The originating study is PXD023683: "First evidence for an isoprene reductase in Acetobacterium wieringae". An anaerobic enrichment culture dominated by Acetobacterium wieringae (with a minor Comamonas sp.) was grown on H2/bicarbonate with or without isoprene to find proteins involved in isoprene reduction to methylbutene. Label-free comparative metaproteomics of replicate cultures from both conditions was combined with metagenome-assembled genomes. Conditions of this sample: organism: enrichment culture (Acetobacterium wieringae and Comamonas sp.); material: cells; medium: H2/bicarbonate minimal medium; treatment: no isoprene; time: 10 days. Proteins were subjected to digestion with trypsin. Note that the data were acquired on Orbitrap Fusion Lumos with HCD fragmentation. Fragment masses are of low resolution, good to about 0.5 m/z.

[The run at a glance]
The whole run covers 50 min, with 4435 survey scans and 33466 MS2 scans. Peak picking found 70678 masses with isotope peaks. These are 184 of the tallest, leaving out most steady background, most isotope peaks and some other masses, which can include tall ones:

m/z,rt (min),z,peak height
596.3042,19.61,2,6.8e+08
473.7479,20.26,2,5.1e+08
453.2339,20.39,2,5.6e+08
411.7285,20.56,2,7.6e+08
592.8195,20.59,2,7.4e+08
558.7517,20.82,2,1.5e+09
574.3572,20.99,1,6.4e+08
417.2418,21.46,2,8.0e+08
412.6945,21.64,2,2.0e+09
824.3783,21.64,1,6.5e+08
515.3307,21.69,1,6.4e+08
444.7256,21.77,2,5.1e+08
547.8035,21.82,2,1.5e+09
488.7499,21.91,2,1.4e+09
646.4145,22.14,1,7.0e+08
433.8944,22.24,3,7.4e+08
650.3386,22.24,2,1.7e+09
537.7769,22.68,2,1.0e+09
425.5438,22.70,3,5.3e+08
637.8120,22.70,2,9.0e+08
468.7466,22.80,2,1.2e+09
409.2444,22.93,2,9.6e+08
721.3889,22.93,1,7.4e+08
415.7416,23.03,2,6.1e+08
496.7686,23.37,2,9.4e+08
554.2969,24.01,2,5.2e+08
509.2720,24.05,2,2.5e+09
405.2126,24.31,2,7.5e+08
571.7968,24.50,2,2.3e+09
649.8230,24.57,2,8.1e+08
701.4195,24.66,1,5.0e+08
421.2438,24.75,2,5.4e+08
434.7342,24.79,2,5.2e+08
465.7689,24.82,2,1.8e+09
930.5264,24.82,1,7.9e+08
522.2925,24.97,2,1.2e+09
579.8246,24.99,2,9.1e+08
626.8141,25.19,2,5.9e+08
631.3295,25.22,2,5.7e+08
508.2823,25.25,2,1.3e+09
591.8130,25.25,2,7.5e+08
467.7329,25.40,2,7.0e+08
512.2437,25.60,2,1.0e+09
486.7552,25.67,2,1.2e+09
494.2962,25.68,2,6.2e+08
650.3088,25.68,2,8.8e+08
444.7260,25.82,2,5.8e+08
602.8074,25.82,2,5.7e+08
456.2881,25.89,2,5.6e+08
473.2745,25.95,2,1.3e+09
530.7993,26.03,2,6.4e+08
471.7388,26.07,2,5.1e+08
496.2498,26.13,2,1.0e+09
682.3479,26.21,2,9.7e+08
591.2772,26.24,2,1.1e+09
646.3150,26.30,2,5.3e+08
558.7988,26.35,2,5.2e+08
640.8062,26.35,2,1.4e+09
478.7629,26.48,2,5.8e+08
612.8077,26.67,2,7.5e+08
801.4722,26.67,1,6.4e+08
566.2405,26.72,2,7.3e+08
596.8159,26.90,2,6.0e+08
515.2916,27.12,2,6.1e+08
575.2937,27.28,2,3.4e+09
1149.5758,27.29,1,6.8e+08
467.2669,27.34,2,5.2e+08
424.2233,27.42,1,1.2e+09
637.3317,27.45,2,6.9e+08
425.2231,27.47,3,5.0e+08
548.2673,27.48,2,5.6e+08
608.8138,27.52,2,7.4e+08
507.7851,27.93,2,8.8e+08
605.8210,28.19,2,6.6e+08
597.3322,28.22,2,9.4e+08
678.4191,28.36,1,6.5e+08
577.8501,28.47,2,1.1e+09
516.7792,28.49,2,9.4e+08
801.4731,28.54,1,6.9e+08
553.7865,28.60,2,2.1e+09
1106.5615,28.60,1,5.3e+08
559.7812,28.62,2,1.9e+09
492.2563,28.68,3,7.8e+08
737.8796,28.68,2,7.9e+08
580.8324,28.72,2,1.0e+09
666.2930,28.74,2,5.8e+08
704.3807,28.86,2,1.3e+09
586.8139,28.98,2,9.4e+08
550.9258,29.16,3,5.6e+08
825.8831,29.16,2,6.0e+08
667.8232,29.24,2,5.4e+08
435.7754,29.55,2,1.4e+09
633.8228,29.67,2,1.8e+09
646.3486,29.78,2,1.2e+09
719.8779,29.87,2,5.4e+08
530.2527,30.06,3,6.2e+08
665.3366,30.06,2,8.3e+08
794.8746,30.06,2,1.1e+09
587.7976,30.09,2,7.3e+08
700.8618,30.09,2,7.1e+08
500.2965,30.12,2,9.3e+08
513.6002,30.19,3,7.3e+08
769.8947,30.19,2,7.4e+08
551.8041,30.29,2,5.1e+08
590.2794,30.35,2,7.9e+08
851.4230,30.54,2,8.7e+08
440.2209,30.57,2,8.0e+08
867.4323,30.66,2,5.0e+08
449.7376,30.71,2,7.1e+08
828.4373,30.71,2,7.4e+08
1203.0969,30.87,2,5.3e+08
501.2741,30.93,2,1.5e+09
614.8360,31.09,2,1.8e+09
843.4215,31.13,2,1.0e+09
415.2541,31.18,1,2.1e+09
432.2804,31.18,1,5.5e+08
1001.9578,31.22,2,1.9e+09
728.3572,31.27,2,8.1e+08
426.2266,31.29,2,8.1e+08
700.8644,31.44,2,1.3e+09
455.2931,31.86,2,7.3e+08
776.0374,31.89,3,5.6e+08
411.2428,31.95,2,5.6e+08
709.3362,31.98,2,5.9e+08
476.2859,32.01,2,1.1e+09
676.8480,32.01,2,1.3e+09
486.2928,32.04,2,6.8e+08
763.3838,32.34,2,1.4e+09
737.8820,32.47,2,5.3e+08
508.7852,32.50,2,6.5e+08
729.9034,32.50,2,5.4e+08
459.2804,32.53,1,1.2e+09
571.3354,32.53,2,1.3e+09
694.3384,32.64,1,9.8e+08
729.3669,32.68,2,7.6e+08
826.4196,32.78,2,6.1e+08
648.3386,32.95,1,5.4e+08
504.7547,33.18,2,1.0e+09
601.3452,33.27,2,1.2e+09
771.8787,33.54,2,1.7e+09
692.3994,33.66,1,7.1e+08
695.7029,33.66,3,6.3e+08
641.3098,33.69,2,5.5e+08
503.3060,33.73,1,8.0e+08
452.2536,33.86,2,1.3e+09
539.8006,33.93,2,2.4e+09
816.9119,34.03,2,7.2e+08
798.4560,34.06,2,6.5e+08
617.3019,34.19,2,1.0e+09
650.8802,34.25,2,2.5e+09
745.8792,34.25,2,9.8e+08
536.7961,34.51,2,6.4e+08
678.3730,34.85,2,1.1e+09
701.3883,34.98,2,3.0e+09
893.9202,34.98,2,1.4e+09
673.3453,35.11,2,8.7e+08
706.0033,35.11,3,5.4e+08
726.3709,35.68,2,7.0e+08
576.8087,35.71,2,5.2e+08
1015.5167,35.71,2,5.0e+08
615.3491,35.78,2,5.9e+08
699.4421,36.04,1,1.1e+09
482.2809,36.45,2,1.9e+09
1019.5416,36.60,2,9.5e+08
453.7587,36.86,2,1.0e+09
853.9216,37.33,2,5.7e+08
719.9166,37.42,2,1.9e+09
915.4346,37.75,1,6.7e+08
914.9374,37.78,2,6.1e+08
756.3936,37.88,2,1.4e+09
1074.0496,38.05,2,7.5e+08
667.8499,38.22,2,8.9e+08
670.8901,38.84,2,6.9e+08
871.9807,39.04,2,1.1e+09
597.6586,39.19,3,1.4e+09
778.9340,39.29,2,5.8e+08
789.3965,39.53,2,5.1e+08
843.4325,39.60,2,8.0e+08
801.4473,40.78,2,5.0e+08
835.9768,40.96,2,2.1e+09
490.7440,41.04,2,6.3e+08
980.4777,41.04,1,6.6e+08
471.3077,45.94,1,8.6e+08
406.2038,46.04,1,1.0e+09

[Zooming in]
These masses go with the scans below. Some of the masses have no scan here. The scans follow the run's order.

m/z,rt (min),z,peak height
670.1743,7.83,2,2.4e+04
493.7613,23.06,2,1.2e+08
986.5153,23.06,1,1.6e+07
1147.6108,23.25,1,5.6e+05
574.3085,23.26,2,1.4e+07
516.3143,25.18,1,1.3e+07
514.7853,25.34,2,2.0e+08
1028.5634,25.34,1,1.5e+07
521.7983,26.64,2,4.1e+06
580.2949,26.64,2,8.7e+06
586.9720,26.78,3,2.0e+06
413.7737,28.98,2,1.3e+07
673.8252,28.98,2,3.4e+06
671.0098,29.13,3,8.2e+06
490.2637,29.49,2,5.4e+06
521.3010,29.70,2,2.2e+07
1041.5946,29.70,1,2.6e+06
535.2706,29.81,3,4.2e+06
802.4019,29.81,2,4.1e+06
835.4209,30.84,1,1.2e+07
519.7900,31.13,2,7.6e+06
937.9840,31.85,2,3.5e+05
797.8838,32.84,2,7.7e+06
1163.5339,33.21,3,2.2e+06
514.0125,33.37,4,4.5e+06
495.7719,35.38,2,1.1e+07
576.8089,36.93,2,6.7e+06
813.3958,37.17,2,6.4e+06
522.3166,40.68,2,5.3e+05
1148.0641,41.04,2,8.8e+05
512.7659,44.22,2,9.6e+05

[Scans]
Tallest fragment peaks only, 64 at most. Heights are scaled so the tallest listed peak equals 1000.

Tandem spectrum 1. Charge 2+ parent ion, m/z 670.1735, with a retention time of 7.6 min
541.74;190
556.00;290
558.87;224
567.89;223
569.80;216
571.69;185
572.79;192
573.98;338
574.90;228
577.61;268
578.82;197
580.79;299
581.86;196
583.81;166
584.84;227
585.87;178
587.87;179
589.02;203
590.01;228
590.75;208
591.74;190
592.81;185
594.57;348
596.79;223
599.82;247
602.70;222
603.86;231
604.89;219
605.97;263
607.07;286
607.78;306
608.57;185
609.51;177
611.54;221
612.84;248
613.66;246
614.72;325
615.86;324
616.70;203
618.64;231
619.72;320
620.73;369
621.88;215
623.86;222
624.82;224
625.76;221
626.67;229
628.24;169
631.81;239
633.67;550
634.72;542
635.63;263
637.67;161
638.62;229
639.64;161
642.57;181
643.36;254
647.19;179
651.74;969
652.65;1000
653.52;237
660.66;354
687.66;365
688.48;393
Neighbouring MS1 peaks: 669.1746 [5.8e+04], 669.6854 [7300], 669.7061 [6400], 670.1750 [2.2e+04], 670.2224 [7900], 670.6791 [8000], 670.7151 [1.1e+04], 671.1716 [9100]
Peak annotations: nothing assigned
Ranked matches: none found

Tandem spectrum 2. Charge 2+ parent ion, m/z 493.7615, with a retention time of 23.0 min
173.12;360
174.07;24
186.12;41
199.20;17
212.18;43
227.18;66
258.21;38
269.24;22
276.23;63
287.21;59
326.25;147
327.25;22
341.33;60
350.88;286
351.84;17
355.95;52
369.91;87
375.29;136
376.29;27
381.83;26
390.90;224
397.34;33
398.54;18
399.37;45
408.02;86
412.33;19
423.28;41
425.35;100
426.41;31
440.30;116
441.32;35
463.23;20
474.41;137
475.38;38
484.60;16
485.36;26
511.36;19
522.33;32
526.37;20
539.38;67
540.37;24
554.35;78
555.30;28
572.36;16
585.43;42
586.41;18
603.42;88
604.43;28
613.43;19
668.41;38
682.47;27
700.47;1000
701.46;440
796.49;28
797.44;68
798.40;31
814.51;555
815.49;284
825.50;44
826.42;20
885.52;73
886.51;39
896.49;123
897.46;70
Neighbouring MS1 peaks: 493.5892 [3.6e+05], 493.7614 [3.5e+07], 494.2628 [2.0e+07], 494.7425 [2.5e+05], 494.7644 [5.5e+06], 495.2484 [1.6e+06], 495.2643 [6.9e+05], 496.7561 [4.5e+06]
Peak annotations: y2 (276.23), y3 (375.29), y4 (474.41), y5 (603.42), y6 (700.47), y6++ (350.88), y7 (814.51), y7++ (408.02), y8 (885.52), b2 (173.12), b3 (287.21), y2-H2O (258.21), y5-H2O (585.43), y6-H2O (682.47), y7-H2O (796.49), y7-NH3 (797.44), b3-H2O (269.24), y3 isotope (376.29), y4 isotope (475.38), y5 isotope (604.43), y6 isotope (701.46), y7-NH3 isotope (798.40), y7 isotope (815.49), y8 isotope (886.51)
Ranked matches:
  TANPEVVEK [confident]

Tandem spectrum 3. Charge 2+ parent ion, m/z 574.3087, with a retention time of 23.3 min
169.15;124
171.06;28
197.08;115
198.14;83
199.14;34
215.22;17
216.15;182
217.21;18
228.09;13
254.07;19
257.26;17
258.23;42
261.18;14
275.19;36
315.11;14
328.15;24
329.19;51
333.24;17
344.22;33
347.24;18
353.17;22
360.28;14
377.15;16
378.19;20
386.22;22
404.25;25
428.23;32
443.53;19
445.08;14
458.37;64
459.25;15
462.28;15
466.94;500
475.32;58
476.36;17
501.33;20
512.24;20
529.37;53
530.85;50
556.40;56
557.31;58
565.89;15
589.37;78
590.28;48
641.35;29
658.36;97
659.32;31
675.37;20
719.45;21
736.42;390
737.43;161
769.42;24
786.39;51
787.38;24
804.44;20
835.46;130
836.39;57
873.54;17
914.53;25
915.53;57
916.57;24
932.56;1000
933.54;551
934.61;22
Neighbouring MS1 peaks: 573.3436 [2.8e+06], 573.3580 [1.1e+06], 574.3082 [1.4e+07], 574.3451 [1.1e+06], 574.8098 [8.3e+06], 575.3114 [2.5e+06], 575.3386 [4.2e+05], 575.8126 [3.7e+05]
Peak annotations: y2 (275.19), y3 (404.25), y4 (475.32), y5 (589.37), y6 (736.42), y7 (835.46), y8 (932.56), y8++ (466.94), y9++ (530.85), b2 (216.15), b8 (873.54), y2-NH3 (258.23), y3-H2O (386.22), y6-NH3 (719.45), y8-H2O (914.53), y8-NH3 (915.53), y4 isotope (476.36), y6 isotope (737.43), y7 isotope (836.39), y8-NH3 isotope (916.57), y8 isotope (933.54)
Ranked matches:
  SKPVFNAEQK [confident]

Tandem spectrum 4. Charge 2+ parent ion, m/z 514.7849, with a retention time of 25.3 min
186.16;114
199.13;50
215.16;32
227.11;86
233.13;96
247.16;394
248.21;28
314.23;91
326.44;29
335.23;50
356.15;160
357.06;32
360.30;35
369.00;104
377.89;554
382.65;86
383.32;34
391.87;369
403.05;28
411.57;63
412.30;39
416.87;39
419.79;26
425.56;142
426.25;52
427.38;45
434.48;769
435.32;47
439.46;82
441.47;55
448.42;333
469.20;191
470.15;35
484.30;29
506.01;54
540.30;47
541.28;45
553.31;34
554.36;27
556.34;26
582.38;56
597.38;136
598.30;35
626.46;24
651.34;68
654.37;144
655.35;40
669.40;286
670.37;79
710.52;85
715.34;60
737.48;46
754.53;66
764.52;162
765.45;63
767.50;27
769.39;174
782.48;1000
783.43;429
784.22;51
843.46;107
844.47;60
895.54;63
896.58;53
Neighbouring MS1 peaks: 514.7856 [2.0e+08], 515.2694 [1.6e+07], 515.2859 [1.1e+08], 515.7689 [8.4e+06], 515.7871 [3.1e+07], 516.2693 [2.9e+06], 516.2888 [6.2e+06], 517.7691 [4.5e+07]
Peak annotations: y2 (247.16), y3 (360.30), y6 (715.34), y7 (843.46), b2 (186.16), b3 (314.23), b5 (540.30), b6 (669.40), b7 (782.48), b7++ (391.87), b8 (895.54), b8++ (448.42), b6-H2O (651.34), b7-H2O (764.52), b6 isotope (670.37), b7 isotope (783.43), y7 isotope (844.47)
Ranked matches:
  GKKPEEILD [confident]

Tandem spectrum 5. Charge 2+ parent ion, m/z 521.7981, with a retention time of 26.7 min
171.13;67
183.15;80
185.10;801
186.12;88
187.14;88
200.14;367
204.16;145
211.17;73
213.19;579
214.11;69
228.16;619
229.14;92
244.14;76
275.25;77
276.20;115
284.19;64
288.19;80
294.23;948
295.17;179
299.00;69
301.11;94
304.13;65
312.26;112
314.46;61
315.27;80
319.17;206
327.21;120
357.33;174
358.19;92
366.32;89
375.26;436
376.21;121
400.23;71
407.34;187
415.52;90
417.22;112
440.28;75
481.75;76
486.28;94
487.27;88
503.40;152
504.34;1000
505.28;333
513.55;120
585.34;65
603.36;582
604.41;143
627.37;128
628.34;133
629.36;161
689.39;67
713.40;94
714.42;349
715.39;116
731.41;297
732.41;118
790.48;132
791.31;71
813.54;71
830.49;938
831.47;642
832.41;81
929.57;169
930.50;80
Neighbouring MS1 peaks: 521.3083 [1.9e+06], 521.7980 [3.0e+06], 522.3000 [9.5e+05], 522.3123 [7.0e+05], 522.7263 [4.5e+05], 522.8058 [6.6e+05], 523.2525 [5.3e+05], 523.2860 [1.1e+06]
Peak annotations: y2 (204.16), y3 (319.17), y5 (504.34), y6 (603.36), y7 (731.41), y7++ (366.32), y8 (830.49), y9 (929.57), b2 (213.19), b3 (312.26), b4 (440.28), y3-H2O (301.11), y5-H2O (486.28), y6-H2O (585.34), y7-NH3 (714.42), y8-NH3 (813.54), b3-H2O (294.23), a2 (185.10), a3 (284.19), y5 isotope (505.28), y6 isotope (604.41), y7-NH3 isotope (715.39), y7 isotope (732.41), y8 isotope (831.47), y9 isotope (930.50)
Ranked matches:
  IVVQVGQN(deam)GK [confident]

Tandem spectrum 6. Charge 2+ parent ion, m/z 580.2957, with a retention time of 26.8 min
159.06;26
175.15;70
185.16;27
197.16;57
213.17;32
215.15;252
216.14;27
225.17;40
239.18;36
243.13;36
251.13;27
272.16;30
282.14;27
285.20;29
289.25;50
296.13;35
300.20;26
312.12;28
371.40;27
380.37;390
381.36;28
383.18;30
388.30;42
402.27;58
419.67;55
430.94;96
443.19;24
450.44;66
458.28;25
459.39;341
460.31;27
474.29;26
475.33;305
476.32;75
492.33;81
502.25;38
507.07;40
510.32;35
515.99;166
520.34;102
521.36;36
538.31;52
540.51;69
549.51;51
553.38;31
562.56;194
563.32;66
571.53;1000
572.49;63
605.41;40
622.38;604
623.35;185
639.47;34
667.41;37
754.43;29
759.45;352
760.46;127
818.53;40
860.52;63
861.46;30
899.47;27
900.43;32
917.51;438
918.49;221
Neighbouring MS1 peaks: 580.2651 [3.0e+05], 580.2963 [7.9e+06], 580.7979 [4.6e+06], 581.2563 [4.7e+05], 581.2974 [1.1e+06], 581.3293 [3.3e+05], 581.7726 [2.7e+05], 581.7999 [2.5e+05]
Peak annotations: y1 (175.15), y2 (289.25), y3 (388.30), y4 (475.33), y5 (622.38), y6 (759.45), y6++ (380.37), y7 (860.52), y7++ (430.94), y8 (917.51), y8++ (459.39), y9++ (515.99), b2 (243.13), b3 (300.20), b5 (538.31), y4-NH3 (458.28), y5-NH3 (605.41), y8-H2O (899.47), b2-H2O (225.17), b3-H2O (282.14), b4-H2O (383.18), b5-H2O (520.34), b6-H2O (667.41), b7-H2O (754.43), a2 (215.15), a5 (510.32), p-H2O++ (571.53), y4 isotope (476.32), b5-H2O isotope (521.36), y5 isotope (623.35), y6 isotope (760.46), y7 isotope (861.46), y8 isotope (918.49)
Ranked matches:
  EIGTHFSVNR [confident]

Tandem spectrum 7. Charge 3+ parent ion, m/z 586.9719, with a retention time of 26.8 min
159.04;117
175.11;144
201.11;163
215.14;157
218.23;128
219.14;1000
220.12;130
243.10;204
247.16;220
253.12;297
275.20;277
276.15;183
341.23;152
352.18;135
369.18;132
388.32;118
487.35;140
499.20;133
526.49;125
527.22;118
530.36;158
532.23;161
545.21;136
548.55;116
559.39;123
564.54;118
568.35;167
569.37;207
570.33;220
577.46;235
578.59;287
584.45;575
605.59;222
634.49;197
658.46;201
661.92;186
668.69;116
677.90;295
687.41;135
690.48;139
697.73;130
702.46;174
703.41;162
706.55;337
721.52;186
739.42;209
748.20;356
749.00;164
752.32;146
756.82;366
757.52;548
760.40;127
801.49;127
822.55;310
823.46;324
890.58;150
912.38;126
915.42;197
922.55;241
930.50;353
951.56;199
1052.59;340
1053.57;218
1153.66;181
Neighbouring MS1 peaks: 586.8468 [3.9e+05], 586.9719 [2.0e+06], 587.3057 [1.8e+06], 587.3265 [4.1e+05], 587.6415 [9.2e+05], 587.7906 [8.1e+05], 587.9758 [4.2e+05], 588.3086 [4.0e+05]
Peak annotations: y2 (218.23), y3 (275.20), y4 (388.32), y5 (487.35), y6 (584.45), y7 (721.52), y8 (822.55), y9 (951.56), y10 (1052.59), y11 (1153.66), y11++ (577.46), y12++ (634.49), y14++ (706.55), y15++ (756.82), b2 (247.16), y2-NH3 (201.11), a2 (219.14), y10 isotope (1053.57)
Ranked matches:
  FVTGSNTTETHPVIGAK [confident]

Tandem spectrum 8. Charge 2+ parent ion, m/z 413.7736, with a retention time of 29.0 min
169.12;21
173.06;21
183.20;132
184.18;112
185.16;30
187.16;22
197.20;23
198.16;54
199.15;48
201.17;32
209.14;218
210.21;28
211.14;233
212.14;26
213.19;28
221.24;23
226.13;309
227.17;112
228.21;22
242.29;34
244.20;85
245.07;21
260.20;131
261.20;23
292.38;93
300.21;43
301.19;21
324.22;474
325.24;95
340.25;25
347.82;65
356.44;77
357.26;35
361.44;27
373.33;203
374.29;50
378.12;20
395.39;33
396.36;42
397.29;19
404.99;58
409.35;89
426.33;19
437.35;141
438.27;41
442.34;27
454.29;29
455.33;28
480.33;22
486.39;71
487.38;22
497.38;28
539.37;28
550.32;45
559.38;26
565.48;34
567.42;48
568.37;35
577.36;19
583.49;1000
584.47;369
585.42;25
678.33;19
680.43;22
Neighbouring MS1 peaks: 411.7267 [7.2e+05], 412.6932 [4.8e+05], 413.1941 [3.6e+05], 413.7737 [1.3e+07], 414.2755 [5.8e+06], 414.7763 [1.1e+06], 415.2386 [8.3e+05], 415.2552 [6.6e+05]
Peak annotations: y5 (583.49), y5++ (292.38), b2 (173.06), b7 (680.43), b3-H2O or y2-H2O (226.13), b3 or y2 (244.20), y5 isotope (584.47)
Ranked matches:
  TAAILIPK [doubtful]
  KVELPLK [doubtful]
  SVIPGLLK [doubtful]

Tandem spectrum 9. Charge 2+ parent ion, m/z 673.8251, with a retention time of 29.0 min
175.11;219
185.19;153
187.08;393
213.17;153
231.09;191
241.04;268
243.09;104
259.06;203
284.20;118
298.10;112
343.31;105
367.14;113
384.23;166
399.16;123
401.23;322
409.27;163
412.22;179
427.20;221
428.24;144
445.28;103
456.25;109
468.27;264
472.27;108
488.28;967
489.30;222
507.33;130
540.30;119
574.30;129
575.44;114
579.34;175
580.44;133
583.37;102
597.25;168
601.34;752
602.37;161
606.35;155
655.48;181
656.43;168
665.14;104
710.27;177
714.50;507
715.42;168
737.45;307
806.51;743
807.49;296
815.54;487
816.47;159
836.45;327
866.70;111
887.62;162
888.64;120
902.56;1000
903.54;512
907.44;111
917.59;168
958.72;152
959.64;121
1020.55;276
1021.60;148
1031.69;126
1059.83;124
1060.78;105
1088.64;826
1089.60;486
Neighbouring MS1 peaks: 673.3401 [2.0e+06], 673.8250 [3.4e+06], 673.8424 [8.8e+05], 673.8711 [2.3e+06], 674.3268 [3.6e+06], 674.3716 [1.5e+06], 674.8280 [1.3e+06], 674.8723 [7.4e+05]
Peak annotations: y1 (175.11), y3 (401.23), y4 (488.28), y5 (601.34), y6 (714.50), y7 (815.54), y8 (902.56), y9 (1031.69), y10 (1088.64), b2 (259.06), b4 (445.28), y3-NH3 (384.23), y5-H2O (583.37), b2-H2O (241.04), b3-H2O (298.10), b4-H2O (427.20), a2 (231.09), p-H2O++ (665.14), y4 isotope (489.30), y5 isotope (602.37), y6 isotope (715.42), y7 isotope (816.47), y8 isotope (903.54), y10 isotope (1089.60)
Ranked matches:
  EEGESTLLSPER [confident]

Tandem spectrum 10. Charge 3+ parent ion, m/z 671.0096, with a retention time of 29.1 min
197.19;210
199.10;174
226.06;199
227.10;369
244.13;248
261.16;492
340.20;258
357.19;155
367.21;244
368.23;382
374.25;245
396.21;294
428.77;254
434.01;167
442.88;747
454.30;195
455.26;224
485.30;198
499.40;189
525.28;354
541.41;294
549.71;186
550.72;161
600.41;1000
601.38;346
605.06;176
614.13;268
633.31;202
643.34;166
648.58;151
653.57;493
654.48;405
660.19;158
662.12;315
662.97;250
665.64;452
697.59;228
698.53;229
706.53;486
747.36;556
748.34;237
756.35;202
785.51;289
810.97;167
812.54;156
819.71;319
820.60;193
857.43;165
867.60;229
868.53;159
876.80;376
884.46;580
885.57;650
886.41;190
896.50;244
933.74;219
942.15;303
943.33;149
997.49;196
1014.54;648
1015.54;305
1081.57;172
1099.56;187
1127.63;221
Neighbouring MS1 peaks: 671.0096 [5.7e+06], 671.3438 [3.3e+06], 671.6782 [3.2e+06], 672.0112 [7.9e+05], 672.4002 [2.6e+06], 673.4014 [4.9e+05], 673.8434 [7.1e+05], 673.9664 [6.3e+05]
Peak annotations: y2 (261.16), y3 (374.25), y5 (600.41), y7 (785.51), y9 (1014.54), y10 (1127.63), y11++ (633.31), y15++ (885.57), y16++ (942.15), b4 (485.30), b6 (747.36), b7 (884.46), b7++ (442.88), b8 (997.49), b8++ (499.40), b9++ (549.71), b9+++ (367.21), b10++ (614.13), b12++ (706.53), b14++ (819.71), y2-NH3 (244.13), y3-NH3 (357.19), y8-NH3 (896.50), b10-H2O++ (605.06), b12-H2O++ (697.59), y5 isotope (601.38), b6 isotope (748.34), y9 isotope (1015.54)
Ranked matches:
  KIENFDHLTQNAPEINK [confident]

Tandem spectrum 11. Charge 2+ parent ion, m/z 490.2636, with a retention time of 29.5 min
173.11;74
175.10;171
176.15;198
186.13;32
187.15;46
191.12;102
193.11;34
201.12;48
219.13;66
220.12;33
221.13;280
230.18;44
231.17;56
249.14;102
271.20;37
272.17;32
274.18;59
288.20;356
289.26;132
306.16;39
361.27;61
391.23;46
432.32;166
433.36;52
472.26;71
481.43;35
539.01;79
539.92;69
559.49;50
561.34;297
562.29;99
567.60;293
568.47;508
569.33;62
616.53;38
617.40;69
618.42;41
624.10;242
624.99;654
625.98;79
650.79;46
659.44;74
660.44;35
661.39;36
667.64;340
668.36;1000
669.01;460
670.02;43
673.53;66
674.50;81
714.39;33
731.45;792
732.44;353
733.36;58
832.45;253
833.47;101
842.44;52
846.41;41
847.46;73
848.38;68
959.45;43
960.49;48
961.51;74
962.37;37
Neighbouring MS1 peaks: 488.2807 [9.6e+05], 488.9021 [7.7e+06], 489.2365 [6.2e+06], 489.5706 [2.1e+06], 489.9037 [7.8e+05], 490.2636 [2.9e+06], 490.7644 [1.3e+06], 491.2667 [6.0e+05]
Peak annotations: y1 (175.10), y2 (274.18), y3 (361.27), y4 (432.32), y5 (561.34), y6 (674.50), y7 (731.45), y8 (832.45), b2 (249.14), b3 (306.16), y7-NH3 (714.39), b2-H2O (231.17), b3-H2O (288.20), a2 (221.13), a4 (391.23), y4 isotope (433.36), y5 isotope (562.29), y7 isotope (732.44), y8 isotope (833.47)
Ranked matches:
  FTGLEASVR [confident]

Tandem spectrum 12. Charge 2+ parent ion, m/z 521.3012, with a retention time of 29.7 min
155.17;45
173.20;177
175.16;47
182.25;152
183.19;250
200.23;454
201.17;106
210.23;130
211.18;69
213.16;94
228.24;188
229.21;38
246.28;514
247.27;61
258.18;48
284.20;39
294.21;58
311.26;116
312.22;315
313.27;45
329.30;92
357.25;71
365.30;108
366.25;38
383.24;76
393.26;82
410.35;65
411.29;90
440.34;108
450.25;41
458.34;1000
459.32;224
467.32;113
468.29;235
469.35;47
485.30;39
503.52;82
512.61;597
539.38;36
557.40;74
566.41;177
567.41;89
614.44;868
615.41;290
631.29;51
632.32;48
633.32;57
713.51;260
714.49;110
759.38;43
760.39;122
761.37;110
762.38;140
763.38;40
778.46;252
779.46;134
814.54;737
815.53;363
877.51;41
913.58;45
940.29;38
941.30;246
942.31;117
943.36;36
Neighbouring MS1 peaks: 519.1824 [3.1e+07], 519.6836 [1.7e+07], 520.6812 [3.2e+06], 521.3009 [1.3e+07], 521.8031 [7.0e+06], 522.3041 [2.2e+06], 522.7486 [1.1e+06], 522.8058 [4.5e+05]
Peak annotations: y2 (246.28), y4 (458.34), y5 (557.40), y6 (614.44), y7 (713.51), y7++ (357.25), y8 (814.54), y9 (913.58), b2 (228.24), b3 (329.30), b5 (485.30), y4-H2O (440.34), y5-H2O (539.38), b2-H2O (210.23), b3-H2O (311.26), b3-NH3 (312.22), b4-H2O (410.35), b4-NH3 (411.29), b5-H2O (467.32), b5-NH3 (468.29), b6-H2O (566.41), b8-H2O (778.46), b9-H2O (877.51), a2 (200.23), p-H2O++ (512.61), y4 isotope (459.32), b5-NH3 isotope (469.35), y6 isotope (615.41), y7 isotope (714.49), y8 isotope (815.53)
Ranked matches:
  QVTVGVPDVK [confident]

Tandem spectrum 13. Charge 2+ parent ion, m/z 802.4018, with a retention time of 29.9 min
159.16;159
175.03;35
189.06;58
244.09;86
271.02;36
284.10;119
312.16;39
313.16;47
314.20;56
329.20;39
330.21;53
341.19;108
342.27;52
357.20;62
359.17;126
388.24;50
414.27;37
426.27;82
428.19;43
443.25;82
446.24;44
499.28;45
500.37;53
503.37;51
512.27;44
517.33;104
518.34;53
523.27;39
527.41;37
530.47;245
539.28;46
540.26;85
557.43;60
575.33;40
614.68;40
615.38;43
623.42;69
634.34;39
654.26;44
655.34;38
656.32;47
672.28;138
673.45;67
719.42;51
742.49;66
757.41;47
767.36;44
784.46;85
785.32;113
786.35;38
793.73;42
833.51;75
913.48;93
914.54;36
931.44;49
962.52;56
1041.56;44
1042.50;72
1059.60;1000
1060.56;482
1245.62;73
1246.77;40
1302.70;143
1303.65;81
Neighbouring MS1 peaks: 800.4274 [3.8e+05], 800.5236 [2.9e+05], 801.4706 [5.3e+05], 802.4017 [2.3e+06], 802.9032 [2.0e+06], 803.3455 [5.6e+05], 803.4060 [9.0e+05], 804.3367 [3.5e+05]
Peak annotations: y3 (388.24), y4 (503.37), y6 (719.42), y7 (833.51), y8 (962.52), y9 (1059.60), y9++ (530.47), y10 (1245.62), y10++ (623.42), y11 (1302.70), b2 (189.06), b4 (359.17), y5-NH3 (615.38), y9-H2O (1041.56), y9-NH3 (1042.50), b3-H2O (284.10), b4-H2O (341.19), b5-H2O (527.41), a5 (517.33), W immonium (159.16), y9 isotope (1060.56), y10 isotope (1246.77), y11 isotope (1303.65)
Ranked matches:
  STLGWPENSEDLKK [confident]

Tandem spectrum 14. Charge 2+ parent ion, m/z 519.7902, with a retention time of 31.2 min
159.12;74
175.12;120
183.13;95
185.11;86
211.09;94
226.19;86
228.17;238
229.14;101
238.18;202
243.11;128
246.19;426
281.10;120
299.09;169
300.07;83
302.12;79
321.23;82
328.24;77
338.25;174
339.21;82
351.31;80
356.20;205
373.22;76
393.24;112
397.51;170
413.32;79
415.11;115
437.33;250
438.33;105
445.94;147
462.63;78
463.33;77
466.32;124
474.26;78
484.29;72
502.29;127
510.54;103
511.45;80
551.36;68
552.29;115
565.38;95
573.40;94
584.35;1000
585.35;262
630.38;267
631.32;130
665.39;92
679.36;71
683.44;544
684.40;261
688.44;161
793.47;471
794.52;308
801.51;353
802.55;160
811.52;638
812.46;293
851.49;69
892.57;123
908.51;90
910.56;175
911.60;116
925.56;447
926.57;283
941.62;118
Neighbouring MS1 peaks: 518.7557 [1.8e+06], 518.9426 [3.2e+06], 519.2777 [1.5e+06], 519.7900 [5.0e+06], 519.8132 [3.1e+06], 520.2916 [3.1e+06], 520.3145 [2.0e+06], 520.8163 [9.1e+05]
Peak annotations: y1 (175.12), y3 (437.33), y4 (584.35), y5 (683.44), y6 (811.52), y7 (925.56), y7++ (463.33), b2 (228.17), b3 (356.20), y2-NH3 (321.23), y7-NH3 (908.51), b2-NH3 (211.09), a3 (328.24), y2 or b3-H2O (338.25), y6 isotope (812.46), y7 isotope (926.57)
Ranked matches:
  INQVFVYR [confident]

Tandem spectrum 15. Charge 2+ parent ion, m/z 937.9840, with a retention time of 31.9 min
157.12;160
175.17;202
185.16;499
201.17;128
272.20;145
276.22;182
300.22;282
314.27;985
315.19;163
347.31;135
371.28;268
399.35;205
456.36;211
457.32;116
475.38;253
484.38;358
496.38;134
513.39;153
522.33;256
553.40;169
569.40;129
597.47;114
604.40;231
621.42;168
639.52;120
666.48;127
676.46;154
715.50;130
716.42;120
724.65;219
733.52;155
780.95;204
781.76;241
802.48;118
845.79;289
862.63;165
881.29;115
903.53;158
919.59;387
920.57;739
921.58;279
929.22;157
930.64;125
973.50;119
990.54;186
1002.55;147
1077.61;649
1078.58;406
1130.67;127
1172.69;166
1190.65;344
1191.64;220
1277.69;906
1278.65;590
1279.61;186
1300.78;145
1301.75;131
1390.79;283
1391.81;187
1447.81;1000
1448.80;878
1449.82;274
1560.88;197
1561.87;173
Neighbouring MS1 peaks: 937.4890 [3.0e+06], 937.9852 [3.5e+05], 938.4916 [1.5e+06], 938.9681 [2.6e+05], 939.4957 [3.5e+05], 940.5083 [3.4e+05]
Peak annotations: y2 (276.22), y3 (347.31), y4 (475.38), y5 (604.40), y6 (733.52), y7 (862.63), y8++ (496.38), y9 (1078.58), y10 (1191.64), y11 (1278.65), y12 (1391.81), y13 (1448.80), y14 (1561.87), y14++ (781.76), b2 (185.16), b3 (314.27), b5 (484.38), b6 (597.47), y6-H2O (715.50), y8-H2O (973.50), b7-H2O (666.48), a2 (157.12), a4 (399.35), a5 (456.36), a6 (569.40), p-H2O++ (929.22), y11 isotope (1279.61), y13 isotope (1449.82)
Ranked matches:
  LAEIGLSLSQ(deam)EEEKAKE [leaning]
  LAEIGLSLSQEEEKAKE at M+1 [doubtful]

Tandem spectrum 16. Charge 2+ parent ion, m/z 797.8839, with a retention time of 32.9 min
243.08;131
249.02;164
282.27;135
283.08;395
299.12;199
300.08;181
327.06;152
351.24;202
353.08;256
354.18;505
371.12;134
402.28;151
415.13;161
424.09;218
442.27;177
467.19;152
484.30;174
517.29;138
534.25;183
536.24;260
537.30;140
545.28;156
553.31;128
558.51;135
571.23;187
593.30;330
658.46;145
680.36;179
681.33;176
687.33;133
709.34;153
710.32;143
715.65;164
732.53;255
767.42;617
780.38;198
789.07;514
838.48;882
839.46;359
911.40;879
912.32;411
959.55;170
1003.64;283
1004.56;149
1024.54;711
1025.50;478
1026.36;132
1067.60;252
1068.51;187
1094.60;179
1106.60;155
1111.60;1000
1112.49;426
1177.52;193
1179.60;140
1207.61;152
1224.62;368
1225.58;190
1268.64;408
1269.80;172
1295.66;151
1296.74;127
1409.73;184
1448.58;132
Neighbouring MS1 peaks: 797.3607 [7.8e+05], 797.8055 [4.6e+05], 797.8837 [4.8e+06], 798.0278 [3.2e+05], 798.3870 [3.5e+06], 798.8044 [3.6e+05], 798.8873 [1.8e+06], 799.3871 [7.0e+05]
Peak annotations: y3 (351.24), y5 (536.24), y6 (593.30), y7 (680.36), y8 (767.42), y9 (838.48), y10 (1024.54), y11 (1111.60), y12 (1224.62), y13 (1295.66), y14 (1409.73), b4 (371.12), b5 (484.30), b6 (571.23), b15 (1448.58), y12-NH3 (1207.61), b3-NH3 (283.08), b4-NH3 (354.18), b5-NH3 (467.19), b6-H2O (553.31), p-H2O++ (789.07), y9 isotope (839.46), y10 isotope (1025.50), y11 isotope (1112.49), y12 isotope (1225.58), y13 isotope (1296.74)
Ranked matches:
  QGNALSWASSGGQGFK [confident]

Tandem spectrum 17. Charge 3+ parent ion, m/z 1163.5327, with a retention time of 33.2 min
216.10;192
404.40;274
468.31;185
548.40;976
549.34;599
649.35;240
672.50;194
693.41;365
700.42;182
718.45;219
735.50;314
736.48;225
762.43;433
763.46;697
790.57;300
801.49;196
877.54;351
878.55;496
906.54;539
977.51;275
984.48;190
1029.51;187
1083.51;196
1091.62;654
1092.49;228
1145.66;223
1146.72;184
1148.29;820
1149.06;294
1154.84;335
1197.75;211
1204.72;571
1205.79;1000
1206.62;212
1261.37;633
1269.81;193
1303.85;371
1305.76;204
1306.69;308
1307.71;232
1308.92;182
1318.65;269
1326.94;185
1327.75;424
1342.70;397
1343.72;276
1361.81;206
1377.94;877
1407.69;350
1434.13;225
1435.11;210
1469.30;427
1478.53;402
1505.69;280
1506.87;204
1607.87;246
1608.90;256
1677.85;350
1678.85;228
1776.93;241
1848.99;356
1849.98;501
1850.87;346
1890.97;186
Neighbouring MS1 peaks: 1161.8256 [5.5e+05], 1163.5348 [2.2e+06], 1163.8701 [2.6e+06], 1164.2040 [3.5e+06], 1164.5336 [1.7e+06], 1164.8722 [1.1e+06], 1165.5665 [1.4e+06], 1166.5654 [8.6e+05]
Peak annotations: y4 (404.40), y7 (693.41), y10 (906.54), y11 (977.51), y12 (1091.62), y13 (1204.72), y14 (1303.85), y22++ (1148.29), y23++ (1205.79), y24++ (1269.81), y25++ (1326.94), y26++ (1377.94), y27++ (1434.13), b2 (216.10), b7 (735.50), b7-NH3 (718.45), y12 isotope (1092.49)
Ranked matches:
  NTDGFSLTDQN(deam)GQQYQSHYVINAGGVSSDAVSK [leaning]

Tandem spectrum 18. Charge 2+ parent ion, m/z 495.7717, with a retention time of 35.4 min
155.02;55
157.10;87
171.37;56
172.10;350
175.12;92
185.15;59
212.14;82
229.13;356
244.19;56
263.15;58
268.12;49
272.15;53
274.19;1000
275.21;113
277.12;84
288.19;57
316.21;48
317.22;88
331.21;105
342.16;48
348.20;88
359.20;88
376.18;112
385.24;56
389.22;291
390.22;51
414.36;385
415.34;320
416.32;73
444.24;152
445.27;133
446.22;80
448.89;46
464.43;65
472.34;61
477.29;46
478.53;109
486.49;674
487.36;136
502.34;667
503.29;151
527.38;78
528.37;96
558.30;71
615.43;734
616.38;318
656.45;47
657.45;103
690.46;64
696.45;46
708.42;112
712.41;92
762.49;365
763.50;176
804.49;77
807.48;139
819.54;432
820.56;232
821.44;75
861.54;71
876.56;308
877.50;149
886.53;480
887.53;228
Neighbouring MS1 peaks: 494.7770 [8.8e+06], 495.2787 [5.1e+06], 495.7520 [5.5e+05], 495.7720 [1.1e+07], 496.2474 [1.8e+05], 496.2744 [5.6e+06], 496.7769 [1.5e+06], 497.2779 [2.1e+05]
Peak annotations: y1 (175.12), y2 (274.19), y3 (389.22), y4 (502.34), y5 (615.43), y6 (762.49), y7 (819.54), y8 (876.56), b2 (172.10), b3 (229.13), b4 (376.18), y1-H2O (157.10), b2-NH3 (155.02), b3-NH3 (212.14), b4-NH3 (359.20), b5-NH3 (472.34), a4 (348.20), p-H2O++ (486.49), y3 isotope (390.22), y4 isotope (503.29), y5 isotope (616.38), y6 isotope (763.50), y7 isotope (820.56), y8 isotope (877.50)
Ranked matches:
  NGGFLLDVR [confident]

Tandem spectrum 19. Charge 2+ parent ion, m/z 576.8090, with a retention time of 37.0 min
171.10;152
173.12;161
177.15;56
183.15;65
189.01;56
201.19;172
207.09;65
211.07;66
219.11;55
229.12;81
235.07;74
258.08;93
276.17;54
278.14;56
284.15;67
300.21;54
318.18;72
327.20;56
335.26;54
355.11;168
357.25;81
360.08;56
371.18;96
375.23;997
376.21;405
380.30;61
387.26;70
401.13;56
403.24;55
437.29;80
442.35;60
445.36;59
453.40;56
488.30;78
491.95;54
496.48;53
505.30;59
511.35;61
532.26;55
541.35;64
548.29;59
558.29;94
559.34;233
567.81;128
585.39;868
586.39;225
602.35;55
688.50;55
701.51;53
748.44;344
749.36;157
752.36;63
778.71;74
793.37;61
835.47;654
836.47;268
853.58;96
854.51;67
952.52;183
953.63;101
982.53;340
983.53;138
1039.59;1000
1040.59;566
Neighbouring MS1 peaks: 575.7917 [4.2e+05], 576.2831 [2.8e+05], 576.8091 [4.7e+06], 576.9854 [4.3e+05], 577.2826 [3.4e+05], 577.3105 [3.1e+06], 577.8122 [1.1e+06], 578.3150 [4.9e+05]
Peak annotations: y2 (278.14), y3 (375.23), y4 (488.30), y5 (585.39), y6 (748.44), y7 (835.47), y8 (982.53), y8++ (491.95), y9 (1039.59), b2 (171.10), b3 (318.18), y3-H2O (357.25), b3-H2O (300.21), b4-H2O (387.26), p-H2O++ (567.81), y5 isotope (586.39), y6 isotope (749.36), y7 isotope (836.47), y8 isotope (983.53), y9 isotope (1040.59)
Ranked matches:
  IGFSYPLPMK [confident]

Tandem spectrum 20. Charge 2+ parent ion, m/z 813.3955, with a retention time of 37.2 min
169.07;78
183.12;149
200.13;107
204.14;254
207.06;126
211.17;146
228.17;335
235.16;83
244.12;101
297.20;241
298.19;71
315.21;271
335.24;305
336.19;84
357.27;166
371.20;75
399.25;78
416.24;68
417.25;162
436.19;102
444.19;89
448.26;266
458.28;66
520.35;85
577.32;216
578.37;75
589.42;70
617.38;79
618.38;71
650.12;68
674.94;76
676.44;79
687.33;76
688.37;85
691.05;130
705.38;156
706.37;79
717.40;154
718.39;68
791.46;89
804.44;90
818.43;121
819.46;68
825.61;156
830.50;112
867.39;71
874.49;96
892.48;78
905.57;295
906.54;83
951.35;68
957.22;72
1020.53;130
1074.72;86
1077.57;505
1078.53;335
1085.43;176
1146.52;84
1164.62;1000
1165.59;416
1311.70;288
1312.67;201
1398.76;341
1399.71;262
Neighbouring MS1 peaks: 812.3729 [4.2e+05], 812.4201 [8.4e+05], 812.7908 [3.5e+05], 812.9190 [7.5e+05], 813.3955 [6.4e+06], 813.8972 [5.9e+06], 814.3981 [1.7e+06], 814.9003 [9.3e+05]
Peak annotations: y2 (204.14), y3 (335.24), y4 (448.26), y5 (577.32), y6 (705.38), y7 (818.43), y8 (905.57), y9 (1020.53), y10 (1077.57), y11 (1164.62), y12 (1311.70), y13 (1398.76), b2 (228.17), b3 (315.21), y6-H2O (687.33), y6-NH3 (688.37), y11-H2O (1146.52), y13-H2O++ (691.05), b2-NH3 (211.17), b3-H2O (297.20), b4-H2O (444.19), b6-NH3 (589.42), a2 (200.13), p-H2O++ (804.44), y6 isotope (706.37), y7 isotope (819.46), y8 isotope (906.54), y10 isotope (1078.53), y11 isotope (1165.59), y12 isotope (1312.67), y13 isotope (1399.71)
Ranked matches:
  LNSFSGDSLQELMGK [confident]

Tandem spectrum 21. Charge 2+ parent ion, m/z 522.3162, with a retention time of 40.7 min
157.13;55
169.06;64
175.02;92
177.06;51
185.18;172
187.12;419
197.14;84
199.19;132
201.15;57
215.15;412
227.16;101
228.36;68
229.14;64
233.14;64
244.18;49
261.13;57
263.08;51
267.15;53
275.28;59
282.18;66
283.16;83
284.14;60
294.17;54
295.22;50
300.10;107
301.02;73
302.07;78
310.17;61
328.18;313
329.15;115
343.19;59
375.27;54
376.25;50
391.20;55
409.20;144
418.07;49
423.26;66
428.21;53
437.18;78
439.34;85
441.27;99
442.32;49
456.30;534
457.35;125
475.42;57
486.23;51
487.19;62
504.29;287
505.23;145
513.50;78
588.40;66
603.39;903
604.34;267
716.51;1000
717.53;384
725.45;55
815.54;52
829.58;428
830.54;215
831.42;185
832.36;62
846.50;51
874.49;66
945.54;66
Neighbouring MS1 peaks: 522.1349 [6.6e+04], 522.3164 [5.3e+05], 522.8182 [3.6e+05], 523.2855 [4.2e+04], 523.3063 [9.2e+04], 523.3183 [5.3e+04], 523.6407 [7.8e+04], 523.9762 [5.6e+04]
Peak annotations: y1 (175.02), y4 (456.30), y5 (603.39), y6 (716.51), y7 (829.58), b2 (215.15), b3 (328.18), b4 (441.27), b5 (588.40), y1-H2O (157.13), y4-NH3 (439.34), b2-H2O (197.14), b3-H2O (310.17), b4-H2O (423.26), a2 (187.12), a3 (300.10), y4 isotope (457.35), y5 isotope (604.34), y6 isotope (717.53), y7 isotope (830.54)
Ranked matches:
  DVILFPALR [leaning]

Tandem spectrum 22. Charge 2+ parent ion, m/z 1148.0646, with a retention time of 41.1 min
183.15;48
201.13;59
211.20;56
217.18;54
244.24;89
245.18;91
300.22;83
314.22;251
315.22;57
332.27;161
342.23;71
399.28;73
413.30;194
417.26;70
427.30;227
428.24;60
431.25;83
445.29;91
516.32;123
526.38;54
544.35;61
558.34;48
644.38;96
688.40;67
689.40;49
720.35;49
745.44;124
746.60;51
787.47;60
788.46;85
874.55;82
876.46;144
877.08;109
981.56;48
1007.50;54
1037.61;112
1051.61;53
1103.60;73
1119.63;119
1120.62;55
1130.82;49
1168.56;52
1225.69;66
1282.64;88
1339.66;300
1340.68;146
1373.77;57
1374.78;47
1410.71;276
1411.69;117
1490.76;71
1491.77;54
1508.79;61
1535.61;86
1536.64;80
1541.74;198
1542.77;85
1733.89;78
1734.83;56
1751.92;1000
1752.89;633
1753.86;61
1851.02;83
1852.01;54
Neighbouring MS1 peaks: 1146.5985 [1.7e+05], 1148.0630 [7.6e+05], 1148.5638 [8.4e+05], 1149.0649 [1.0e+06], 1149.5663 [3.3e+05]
Peak annotations: y2 (244.24), y6 (516.32), y8 (644.38), y9 (745.44), y10 (874.55), y11 (1037.61), y12 (1168.56), y13 (1225.69), y14 (1282.64), y15 (1339.66), y16 (1410.71), y17 (1541.74), y19 (1751.92), y19++ (876.46), y20 (1851.02), b2 (245.18), b3 (332.27), b4 (445.29), b5 (544.35), y19-H2O (1733.89), b3-H2O (314.22), b4-H2O (427.30), b5-H2O (526.38), a2 (217.18), a4 (417.26), y9 isotope (746.60), y15 isotope (1340.68), y16 isotope (1411.69), y17 isotope (1542.77), y19 isotope (1752.89), y20 isotope (1852.01)
Ranked matches:
  MLSIVPLMAGGGMYETGAGGSAPK [confident]

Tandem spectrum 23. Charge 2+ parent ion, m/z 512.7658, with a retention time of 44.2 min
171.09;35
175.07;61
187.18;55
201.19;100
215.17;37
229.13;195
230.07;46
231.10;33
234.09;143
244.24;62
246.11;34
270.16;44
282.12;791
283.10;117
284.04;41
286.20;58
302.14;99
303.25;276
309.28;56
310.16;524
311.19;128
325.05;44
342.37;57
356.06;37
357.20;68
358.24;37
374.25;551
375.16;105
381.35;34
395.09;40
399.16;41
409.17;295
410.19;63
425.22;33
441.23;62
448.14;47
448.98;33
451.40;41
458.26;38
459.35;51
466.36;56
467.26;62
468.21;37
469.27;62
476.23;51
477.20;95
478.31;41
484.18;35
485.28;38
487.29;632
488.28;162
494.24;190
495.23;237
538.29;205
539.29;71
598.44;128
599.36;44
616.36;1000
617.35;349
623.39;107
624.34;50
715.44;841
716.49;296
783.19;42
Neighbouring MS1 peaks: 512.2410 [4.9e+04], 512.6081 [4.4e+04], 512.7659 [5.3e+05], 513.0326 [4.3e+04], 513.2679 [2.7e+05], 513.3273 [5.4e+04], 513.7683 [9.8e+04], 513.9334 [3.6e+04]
Peak annotations: y1 (175.07), y2 (303.25), y3 (374.25), y4 (487.29), y5 (616.36), b3 (409.17), b4 (538.29), y2-NH3 (286.20), y3-NH3 (357.20), y4-H2O (469.27), y5-H2O (598.44), a5 (623.39), y3 isotope (375.16), b3 isotope (410.19), y4 isotope (488.28), b4 isotope (539.29), y5 isotope (617.35)
Ranked matches:
  RDHELAQR [tentative]

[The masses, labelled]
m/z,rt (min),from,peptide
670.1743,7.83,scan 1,unknown
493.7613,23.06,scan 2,TANPEVVEK
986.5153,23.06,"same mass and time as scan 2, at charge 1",TANPEVVEK
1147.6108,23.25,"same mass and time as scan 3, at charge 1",SKPVFNAEQK
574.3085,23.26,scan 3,SKPVFNAEQK
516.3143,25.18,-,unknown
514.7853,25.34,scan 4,GKKPEEILD
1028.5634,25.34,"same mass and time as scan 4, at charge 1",GKKPEEILD
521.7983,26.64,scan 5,IVVQVGQN(deam)GK
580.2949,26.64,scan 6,EIGTHFSVNR
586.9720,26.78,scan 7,FVTGSNTTETHPVIGAK
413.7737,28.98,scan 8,TAAILIPK (only a guess)
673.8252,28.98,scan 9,EEGESTLLSPER
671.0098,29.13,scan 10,KIENFDHLTQNAPEINK
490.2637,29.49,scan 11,FTGLEASVR
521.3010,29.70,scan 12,QVTVGVPDVK
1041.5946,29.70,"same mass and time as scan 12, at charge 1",QVTVGVPDVK
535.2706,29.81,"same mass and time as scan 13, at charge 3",STLGWPENSEDLKK
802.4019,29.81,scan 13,STLGWPENSEDLKK
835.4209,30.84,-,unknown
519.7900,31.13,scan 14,INQVFVYR
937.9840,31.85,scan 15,LAEIGLSLSQ(deam)EEEKAKE (uncertain)
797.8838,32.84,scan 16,QGNALSWASSGGQGFK
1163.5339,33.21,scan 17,NTDGFSLTDQN(deam)GQQYQSHYVINAGGVSSDAVSK (uncertain)
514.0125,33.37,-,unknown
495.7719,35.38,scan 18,NGGFLLDVR
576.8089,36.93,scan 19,IGFSYPLPMK
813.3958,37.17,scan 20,LNSFSGDSLQELMGK
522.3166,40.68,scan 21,DVILFPALR (uncertain)
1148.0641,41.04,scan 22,MLSIVPLMAGGGMYETGAGGSAPK
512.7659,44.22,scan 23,RDHELAQR (uncertain)